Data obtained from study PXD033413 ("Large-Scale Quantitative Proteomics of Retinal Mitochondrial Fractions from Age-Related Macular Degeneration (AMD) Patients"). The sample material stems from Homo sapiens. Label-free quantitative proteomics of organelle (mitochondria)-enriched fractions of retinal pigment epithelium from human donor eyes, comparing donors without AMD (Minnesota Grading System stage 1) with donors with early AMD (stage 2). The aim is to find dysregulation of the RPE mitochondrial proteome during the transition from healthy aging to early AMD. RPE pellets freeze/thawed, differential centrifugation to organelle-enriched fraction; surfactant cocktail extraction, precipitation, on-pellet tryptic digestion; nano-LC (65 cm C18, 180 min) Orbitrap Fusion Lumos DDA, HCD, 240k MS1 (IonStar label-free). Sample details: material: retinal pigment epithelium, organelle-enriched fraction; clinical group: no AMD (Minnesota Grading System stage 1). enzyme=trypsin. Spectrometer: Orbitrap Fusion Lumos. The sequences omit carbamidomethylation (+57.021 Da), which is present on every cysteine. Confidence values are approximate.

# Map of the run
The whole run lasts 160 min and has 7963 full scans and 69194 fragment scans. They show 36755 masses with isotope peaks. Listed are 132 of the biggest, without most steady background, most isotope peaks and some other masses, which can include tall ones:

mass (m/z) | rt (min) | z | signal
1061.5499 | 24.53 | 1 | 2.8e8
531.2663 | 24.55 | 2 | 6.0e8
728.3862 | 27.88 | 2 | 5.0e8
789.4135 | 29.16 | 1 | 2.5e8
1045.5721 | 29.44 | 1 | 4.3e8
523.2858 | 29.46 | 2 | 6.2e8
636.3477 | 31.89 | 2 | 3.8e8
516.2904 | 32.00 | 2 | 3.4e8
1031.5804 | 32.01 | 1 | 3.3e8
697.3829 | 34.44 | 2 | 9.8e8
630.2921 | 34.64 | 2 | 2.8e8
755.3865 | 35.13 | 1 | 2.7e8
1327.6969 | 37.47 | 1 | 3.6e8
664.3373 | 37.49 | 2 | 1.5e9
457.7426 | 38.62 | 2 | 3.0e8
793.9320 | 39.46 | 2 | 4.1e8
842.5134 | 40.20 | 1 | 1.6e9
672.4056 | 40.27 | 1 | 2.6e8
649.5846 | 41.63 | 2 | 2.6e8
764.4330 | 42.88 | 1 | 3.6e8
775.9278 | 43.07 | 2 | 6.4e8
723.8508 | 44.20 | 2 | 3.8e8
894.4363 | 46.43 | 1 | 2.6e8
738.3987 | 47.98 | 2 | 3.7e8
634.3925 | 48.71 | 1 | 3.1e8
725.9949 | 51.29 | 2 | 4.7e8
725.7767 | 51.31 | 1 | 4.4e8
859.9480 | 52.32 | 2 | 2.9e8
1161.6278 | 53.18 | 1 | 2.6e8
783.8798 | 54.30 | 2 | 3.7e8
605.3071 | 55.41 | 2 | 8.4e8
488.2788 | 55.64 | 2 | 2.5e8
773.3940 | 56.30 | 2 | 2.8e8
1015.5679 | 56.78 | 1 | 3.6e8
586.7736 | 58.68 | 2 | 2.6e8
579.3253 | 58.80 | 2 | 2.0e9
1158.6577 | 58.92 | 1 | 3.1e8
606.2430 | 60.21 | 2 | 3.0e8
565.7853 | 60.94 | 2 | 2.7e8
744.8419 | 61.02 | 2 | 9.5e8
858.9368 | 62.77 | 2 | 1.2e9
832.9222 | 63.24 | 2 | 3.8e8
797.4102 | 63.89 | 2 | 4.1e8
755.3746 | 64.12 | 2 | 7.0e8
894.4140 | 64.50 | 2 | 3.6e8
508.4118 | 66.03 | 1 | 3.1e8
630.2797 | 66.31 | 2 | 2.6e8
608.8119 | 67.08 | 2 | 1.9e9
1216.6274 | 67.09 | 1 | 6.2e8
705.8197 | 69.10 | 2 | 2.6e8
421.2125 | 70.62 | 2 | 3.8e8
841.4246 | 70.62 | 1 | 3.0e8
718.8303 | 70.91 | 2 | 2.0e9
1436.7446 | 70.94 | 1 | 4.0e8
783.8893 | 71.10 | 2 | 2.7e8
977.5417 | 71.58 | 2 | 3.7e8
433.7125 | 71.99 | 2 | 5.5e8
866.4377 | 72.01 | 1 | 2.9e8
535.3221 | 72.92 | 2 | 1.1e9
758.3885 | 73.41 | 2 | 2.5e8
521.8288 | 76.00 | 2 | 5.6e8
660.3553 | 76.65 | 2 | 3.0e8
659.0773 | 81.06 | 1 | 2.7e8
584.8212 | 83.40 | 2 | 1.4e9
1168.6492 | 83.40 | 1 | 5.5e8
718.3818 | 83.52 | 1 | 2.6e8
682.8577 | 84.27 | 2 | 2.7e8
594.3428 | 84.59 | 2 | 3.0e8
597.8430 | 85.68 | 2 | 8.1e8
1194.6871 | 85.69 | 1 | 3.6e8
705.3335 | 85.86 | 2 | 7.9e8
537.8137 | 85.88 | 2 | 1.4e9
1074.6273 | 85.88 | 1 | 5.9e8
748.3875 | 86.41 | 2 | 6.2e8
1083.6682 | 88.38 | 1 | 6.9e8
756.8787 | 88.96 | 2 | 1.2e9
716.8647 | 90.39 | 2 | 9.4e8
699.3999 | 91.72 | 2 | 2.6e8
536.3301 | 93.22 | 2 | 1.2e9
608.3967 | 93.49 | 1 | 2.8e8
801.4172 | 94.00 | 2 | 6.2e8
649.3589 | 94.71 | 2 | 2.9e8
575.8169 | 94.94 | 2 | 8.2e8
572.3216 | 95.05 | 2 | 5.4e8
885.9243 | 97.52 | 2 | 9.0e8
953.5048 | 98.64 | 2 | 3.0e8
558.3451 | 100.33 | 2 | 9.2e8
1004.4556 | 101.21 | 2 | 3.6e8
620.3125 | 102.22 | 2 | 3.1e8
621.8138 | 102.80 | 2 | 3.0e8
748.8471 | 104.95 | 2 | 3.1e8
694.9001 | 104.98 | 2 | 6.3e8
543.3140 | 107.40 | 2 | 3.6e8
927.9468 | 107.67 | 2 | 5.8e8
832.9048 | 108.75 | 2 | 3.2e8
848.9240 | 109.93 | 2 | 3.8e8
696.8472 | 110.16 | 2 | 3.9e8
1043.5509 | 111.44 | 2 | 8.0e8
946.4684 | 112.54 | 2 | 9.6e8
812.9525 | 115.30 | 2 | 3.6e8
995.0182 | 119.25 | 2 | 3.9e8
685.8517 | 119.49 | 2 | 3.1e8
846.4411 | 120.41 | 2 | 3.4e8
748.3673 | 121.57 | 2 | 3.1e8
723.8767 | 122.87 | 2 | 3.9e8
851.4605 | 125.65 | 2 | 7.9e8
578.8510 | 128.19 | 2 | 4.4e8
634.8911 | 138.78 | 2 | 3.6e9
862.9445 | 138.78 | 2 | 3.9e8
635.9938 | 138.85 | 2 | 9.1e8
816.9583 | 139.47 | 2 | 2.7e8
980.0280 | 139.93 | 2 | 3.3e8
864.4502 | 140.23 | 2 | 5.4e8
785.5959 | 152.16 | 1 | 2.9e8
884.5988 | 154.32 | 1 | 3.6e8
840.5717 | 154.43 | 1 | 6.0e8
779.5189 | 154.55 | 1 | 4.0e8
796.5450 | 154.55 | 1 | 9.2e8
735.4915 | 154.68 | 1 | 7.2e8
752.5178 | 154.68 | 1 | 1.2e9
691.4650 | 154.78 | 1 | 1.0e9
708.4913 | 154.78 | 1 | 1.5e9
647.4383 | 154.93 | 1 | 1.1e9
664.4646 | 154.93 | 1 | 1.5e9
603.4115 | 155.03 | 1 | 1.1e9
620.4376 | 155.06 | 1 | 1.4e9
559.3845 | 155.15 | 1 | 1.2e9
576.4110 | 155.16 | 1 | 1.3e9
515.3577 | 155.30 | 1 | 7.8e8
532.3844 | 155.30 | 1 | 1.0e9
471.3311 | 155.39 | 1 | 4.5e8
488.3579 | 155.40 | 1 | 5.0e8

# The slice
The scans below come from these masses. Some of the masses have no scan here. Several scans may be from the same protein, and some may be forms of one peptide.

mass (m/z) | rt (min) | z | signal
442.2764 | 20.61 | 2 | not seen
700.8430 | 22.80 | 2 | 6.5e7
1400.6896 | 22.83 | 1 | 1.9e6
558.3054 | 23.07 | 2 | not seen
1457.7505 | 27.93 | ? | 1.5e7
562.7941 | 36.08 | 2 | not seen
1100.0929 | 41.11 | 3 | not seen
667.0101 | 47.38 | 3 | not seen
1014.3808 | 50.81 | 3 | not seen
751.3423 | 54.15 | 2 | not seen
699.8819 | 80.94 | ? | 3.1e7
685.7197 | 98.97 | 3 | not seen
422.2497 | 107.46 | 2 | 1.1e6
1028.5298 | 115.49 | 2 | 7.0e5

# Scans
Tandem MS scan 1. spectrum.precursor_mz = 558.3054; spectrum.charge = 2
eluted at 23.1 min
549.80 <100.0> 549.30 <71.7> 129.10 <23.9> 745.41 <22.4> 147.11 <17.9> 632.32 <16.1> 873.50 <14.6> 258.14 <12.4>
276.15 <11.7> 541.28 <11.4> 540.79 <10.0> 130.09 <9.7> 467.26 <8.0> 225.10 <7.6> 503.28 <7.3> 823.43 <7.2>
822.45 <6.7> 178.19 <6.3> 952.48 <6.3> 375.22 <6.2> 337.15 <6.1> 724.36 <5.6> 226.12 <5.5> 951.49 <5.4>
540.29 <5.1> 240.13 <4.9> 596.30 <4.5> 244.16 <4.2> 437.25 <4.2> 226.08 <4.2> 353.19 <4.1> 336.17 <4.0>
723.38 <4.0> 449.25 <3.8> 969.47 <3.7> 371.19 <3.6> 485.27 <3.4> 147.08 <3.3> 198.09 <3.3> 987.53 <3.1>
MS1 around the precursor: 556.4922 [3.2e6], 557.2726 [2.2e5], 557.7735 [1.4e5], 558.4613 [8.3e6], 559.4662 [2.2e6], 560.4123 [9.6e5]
Call: QNKLEQVEK
ID confidence: firm
Other possibilities: none close
Source protein: ATP synthase peripheral stalk subunit OSCP, mitochondrial (ATP5PO, P48047)
Peaks accounted for:
549.80  precursor-NH3++
549.30  precursor-H2O++
129.10  y1-H2O+
745.41  y6+
147.11  y1+
632.32  y5+
873.50  y7+
258.14  y2-H2O+
276.15  y2+
130.09  y1-NH3+
467.26  b4-NH3+
225.10  b2-H2O+
503.28  y4+
823.43  b7-NH3+
822.45  b7-H2O+
952.48  b8-H2O+ isotope
375.22  y3+
724.36  b6-NH3+
951.49  b8-H2O+
596.30  b5-NH3+
437.25  y7++
226.08  b2-NH3+
353.19  b3-H2O+
723.38  b6-H2O+
371.19  b6++
485.27  y4-H2O+

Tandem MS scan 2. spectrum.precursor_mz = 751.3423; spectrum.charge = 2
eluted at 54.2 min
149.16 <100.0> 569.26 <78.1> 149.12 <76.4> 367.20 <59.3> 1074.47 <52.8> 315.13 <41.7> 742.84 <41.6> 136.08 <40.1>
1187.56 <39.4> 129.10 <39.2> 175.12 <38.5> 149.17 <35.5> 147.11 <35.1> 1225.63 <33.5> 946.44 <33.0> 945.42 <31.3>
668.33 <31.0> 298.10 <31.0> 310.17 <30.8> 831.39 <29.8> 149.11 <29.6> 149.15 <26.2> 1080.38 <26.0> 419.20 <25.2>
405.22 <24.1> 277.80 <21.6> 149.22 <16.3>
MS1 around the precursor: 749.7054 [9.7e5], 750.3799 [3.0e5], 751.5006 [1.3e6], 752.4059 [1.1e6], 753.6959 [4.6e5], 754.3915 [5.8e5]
Call: QGELENYVSDGYK
ID confidence: firm
Other possibilities: none close
Source protein: BAR/IMD domain-containing adapter protein 2 (BAIAP2, Q9UQB8)
Peaks accounted for:
569.26  y5+
367.20  y3+
1074.47  y9+
315.13  b3+
136.08  imm(Y)
1187.56  y10+
129.10  y1-H2O+
147.11  y1+
945.42  y8+
668.33  y6+
298.10  b3-NH3+
310.17  y2+
831.39  y7+

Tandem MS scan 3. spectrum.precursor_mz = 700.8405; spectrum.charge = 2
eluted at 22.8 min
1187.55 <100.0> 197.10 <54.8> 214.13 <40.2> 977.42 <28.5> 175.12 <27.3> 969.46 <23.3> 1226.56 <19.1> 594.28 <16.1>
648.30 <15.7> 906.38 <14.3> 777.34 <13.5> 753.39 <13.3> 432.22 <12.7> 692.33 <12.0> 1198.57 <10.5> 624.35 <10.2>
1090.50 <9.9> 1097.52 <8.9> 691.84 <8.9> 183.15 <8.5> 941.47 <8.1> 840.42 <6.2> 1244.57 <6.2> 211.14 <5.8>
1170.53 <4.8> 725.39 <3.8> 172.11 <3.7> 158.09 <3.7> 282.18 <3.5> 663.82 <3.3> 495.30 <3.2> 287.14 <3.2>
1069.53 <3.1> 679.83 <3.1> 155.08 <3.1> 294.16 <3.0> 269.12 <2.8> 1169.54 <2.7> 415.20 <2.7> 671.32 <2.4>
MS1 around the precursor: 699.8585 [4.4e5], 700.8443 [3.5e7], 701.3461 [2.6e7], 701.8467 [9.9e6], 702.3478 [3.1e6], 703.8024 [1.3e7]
Call: GRPLAEESEQER
ID confidence: firm
Other possibilities: none close
Source protein: Solute carrier family 35 member F6 (SLC35F6, Q8N357)
Peaks accounted for:
1187.55  y10+
197.10  b2-NH3+
214.13  b2+
977.42  y8+
175.12  y1+
969.46  b9+
1226.56  b11+
594.28  y10++
648.30  y5+
906.38  y7+
777.34  y6+
753.39  b7+
432.22  y3+
692.33  precursor-NH3++
1198.57  a11+
624.35  b6+
1090.50  y9+
1097.52  b10+
691.84  precursor-H2O++
183.15  int(PL-CO)
941.47  a9+
840.42  b8+
211.14  int(PL)
1170.53  y10-NH3+
725.39  a7+
158.09  y1-NH3+
282.18  int(PLA)
663.82  y11-NH3++
495.30  b5+
287.14  y2-NH3+
1069.53  a10+
294.16  b3-NH3+
1169.54  y10-H2O+
415.20  y3-NH3+

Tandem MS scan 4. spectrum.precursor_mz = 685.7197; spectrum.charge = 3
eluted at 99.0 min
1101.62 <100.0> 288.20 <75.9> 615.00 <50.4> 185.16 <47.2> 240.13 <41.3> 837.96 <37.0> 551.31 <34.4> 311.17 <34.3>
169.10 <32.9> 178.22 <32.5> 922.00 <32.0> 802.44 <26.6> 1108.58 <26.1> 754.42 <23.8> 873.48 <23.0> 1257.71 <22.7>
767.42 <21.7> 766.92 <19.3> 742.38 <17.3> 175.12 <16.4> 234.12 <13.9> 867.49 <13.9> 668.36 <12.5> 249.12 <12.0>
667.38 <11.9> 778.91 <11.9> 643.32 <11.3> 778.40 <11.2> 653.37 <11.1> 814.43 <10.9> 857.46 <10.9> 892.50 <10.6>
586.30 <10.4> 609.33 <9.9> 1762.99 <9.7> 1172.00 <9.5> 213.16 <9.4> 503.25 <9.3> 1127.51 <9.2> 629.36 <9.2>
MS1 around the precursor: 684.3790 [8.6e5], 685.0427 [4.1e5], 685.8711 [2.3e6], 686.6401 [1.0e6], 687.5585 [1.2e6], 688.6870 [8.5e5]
Call: VIPAAAFQGVPHLTHLDLR
ID confidence: firm
Other possibilities: none close
Source protein: Chondroadherin-like protein (CHADL, Q6NUI6)
Peaks accounted for:
1101.62  y9+
288.20  y2+
615.00  y17+++
185.16  a2+
240.13  int(PAA)
837.96  y15++
551.31  y9++
311.17  int(PAAA)
169.10  int(PA)
922.00  y17++
802.44  y14++
754.42  y6+
873.48  y16++
1257.71  y11+
767.42  y13++ isotope
766.92  y13++
175.12  y1+
653.37  y5+
586.30  int(PAAAFQ)
213.16  b2+

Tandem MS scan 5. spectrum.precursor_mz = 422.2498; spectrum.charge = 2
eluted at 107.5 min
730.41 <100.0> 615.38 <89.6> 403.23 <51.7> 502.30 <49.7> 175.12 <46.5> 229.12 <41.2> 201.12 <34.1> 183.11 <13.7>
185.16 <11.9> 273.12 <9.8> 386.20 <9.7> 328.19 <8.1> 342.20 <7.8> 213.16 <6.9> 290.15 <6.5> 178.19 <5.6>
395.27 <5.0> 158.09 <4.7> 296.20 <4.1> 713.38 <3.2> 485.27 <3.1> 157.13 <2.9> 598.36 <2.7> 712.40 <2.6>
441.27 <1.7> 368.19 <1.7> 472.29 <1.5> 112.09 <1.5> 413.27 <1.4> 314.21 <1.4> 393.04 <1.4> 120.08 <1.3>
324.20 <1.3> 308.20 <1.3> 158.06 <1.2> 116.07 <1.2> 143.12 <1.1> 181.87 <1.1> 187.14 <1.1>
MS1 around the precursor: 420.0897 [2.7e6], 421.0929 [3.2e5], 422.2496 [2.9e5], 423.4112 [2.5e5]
Call: LDLVIS[Formyl]R
ID confidence: tentative
Other possibilities: LDLVLS[Formyl]R (tentative)
Source protein: Glutamate receptor-interacting protein 1 (GRIP1, Q9Y3R0) (or a close relative)
Peaks accounted for (top candidate):
730.41  y6+
615.38  y5+
403.23  y3+
502.30  y4+
175.12  y1+
229.12  b2+
201.12  a2+
185.16  int(LV-CO)
273.12  y2-NH3+
386.20  y3-NH3+
328.19  int(DLV)
342.20  b3+
213.16  int(LV)
290.15  y2+
158.09  y1-NH3+
713.38  y6-NH3+
485.27  y4-NH3+
598.36  y5-NH3+
712.40  y6-H2O+
441.27  b4+
112.09  imm(R-NH3)
413.27  a4+
314.21  a3+
308.20  y5++

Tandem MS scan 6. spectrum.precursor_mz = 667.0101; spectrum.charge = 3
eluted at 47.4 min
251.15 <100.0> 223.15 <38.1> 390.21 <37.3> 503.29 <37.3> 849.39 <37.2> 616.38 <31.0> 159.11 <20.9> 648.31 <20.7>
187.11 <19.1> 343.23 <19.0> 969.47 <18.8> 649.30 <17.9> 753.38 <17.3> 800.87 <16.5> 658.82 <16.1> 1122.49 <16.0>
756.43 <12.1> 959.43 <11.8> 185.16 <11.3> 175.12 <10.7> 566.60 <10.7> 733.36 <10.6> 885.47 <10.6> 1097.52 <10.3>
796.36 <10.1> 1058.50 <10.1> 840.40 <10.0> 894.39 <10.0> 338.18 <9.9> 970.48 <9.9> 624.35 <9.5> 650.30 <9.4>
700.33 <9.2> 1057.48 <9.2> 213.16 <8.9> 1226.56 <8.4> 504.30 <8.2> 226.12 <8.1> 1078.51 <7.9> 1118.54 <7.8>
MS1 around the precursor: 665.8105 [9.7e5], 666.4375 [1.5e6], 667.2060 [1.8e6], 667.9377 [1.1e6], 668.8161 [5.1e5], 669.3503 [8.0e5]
Against scan 3, this peptide measures about 598.34 Da heavier. Shared peaks include scan 3's b6+, b7+, b9+ and y1+.
Call: GRPLAEESEQ[Deamidated]ERLLGGTR
ID confidence: fair
Other possibilities: GRPLAEESEQERLLGGTR picked at isotope +1 (speculative)
Source protein: Solute carrier family 35 member F6 (SLC35F6, Q8N357)
Peaks accounted for (top candidate):
390.21  y4+
503.29  y5+
616.38  y6+
969.47  b9+
753.38  b7+
175.12  y1+
624.35  b6+

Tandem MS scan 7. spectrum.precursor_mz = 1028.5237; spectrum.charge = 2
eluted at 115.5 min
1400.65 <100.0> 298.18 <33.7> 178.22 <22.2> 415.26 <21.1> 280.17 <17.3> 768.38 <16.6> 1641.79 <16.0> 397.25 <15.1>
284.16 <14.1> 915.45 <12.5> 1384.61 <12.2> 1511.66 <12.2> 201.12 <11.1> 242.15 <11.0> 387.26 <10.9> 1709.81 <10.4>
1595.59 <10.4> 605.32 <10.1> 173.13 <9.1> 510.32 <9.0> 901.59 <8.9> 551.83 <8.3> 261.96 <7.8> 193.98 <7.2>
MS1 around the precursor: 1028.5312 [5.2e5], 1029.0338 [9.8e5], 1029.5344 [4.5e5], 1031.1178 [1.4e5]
Call: ITTVLQPCDLFYQTTQK
ID confidence: good
Other possibilities: none close
Source protein: Intermembrane lipid transfer protein VPS13A (VPS13A, Q96RL7)
Peaks accounted for:
1400.65  y11+
298.18  b3-H2O+
415.26  b4+
768.38  y6+
1641.79  y13+
397.25  b4-H2O+
915.45  y7+
1511.66  y12-NH3+
201.12  int(TV)
242.15  int(LQ)
387.26  a4+
605.32  y5+
173.13  int(TV-CO)
510.32  b5-H2O+

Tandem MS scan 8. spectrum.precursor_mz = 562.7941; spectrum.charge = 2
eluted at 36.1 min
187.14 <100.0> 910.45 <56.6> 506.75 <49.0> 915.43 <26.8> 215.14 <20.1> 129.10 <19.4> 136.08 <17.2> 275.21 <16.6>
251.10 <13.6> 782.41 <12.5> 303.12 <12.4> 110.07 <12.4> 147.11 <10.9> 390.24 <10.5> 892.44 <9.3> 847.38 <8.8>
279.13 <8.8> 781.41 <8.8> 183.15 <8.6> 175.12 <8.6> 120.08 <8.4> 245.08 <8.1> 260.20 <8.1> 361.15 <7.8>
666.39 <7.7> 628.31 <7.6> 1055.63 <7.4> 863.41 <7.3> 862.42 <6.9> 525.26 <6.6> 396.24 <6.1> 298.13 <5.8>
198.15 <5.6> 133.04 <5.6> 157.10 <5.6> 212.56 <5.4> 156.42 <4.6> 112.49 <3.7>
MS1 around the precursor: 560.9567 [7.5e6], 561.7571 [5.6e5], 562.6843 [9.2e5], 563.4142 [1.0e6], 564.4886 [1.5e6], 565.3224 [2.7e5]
Call: TIEDYIDKK
ID confidence: firm
Other possibilities: none close
Source protein: Interleukin-1 receptor-associated kinase 4 (IRAK4, Q9NWZ3)
Peaks accounted for:
187.14  a2+
910.45  y7+
215.14  b2+
129.10  y1-H2O+
136.08  imm(Y)
275.21  y2+
147.11  y1+
390.24  y3+
892.44  y7-H2O+
781.41  y6+
245.08  int(ED)
666.39  y5+

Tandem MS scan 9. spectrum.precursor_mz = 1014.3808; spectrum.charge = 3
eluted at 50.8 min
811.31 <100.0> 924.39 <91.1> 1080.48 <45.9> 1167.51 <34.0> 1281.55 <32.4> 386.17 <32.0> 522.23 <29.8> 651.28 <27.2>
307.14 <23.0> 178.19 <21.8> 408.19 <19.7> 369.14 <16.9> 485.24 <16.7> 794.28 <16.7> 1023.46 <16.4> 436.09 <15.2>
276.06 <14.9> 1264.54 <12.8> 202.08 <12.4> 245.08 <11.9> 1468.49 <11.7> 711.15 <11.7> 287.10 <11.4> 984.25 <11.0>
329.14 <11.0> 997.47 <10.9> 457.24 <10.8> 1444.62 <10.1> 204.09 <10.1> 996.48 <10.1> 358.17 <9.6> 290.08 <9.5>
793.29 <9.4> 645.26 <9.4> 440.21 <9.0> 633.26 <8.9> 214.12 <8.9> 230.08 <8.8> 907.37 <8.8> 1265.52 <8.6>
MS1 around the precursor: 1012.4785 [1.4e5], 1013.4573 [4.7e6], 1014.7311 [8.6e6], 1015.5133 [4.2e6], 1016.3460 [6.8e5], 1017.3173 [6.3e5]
Call: VNDGVCDCCDGTDEYNSGVICENTCK
ID confidence: firm
Other possibilities: none close
Source protein: Glucosidase 2 subunit beta (PRKCSH, P14314)
Peaks accounted for:
811.31  y6+
924.39  y7+
1080.48  y9+
1167.51  y10+
1281.55  y11+
386.17  b4+
522.23  y4+
651.28  y5+
307.14  y2+
408.19  y3+
369.14  b4-NH3+
485.24  b5+
794.28  y6-NH3+
1023.46  y8+
436.09  int(CDC)
276.06  int(CD)
1264.54  y11-NH3+
202.08  int(NS)
245.08  int(DE)
1468.49  b13+
287.10  int(NDG)
329.14  b3+
457.24  a5+
1444.62  y12+
358.17  a4+
290.08  int(CE)
645.26  b6+
633.26  y5-H2O+
214.12  b2+
230.08  int(ND)

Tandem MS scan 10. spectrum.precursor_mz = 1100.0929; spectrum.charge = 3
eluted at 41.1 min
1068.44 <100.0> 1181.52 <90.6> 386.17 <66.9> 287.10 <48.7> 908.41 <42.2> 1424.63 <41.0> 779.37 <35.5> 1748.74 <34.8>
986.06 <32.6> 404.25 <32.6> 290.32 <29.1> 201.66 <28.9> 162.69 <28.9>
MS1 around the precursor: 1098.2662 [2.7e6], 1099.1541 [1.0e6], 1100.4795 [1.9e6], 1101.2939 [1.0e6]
Compared with scan 9, this peptide measures about 257.14 Da heavier. The peaks in common include scan 9's b4+. Shifted by that mass: scan 9's y4+ to 779.37 (y6+ here), y5+ to 908.41 (y7+ here), y6+ to 1068.44 (y8+ here), y7+ to 1181.52 (y9+ here), y10+ to 1424.63 (y12+ here).
Call: VNDGVCDCCDGTDEYNSGVICENTCKEK
ID confidence: good
Other possibilities: none close
Source protein: Glucosidase 2 subunit beta (PRKCSH, P14314)
Peaks accounted for:
1068.44  y8+
1181.52  y9+
386.17  b4+
287.10  int(NDG)
908.41  y7+
1424.63  y12+
779.37  y6+
404.25  y3+

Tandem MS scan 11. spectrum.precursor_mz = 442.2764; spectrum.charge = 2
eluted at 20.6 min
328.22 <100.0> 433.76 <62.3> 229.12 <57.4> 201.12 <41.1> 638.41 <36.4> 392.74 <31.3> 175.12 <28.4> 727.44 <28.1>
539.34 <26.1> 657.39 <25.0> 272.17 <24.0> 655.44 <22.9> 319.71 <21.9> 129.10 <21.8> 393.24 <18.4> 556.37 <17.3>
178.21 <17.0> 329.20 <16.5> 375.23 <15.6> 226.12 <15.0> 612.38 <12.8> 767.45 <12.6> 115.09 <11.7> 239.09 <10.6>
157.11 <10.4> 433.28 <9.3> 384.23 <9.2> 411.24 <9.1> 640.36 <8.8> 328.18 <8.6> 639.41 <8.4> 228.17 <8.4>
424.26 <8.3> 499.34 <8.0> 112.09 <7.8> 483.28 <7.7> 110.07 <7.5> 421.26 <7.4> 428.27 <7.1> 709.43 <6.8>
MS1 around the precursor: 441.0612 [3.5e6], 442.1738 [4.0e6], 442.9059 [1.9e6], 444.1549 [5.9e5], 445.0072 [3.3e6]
Call: VEVKRPR
ID confidence: firm
Other possibilities: none close
Source protein: Glucosidase 2 subunit beta (PRKCSH, P14314)
Peaks accounted for:
328.22  y5++
433.76  precursor-NH3++
229.12  b2+
201.12  a2+
638.41  y5-NH3+
392.74  y6++
175.12  y1+
539.34  y4-NH3+
272.17  y2+
655.44  y5+
319.71  y5-NH3++
556.37  y4+
612.38  b5+
767.45  y6-NH3+
157.11  y1-H2O+
433.28  precursor-H2O++
384.23  y6-NH3++
411.24  y3-NH3+
328.18  b3+
228.17  int(VK)
112.09  imm(R-NH3)
428.27  y3+
709.43  b6+

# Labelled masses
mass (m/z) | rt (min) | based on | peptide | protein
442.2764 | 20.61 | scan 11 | VEVKRPR | PRKCSH
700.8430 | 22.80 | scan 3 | GRPLAEESEQER | SLC35F6
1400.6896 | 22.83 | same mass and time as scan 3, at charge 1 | GRPLAEESEQER | SLC35F6
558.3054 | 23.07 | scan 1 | QNKLEQVEK | ATP5PO
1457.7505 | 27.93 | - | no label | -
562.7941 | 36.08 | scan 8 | TIEDYIDKK | IRAK4
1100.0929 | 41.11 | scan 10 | VNDGVCDCCDGTDEYNSGVICENTCKEK | PRKCSH
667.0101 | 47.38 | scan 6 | GRPLAEESEQ[Deamidated]ERLLGGTR (uncertain) | SLC35F6
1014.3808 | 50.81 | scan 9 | VNDGVCDCCDGTDEYNSGVICENTCK | PRKCSH
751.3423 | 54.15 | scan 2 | QGELENYVSDGYK | BAIAP2
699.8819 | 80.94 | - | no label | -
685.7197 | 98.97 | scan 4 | VIPAAAFQGVPHLTHLDLR | CHADL
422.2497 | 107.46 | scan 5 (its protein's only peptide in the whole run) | LDLVIS[Formyl]R (I or L uncertain) | GRIP1 (or a close relative) (rests on one peptide)
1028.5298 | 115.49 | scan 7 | ITTVLQPCDLFYQTTQK | VPS13A

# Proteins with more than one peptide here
- Scans 3 and 6: 2 peptides of Solute carrier family 35 member F6 (SLC35F6, Q8N357). These scans cover residues 347-364 of its 371 residues.
- Scans 9, 10 and 11: 3 peptides of Glucosidase 2 subunit beta (PRKCSH, P14314). These scans cover residues 15-21 and 92-119 of its 528 residues.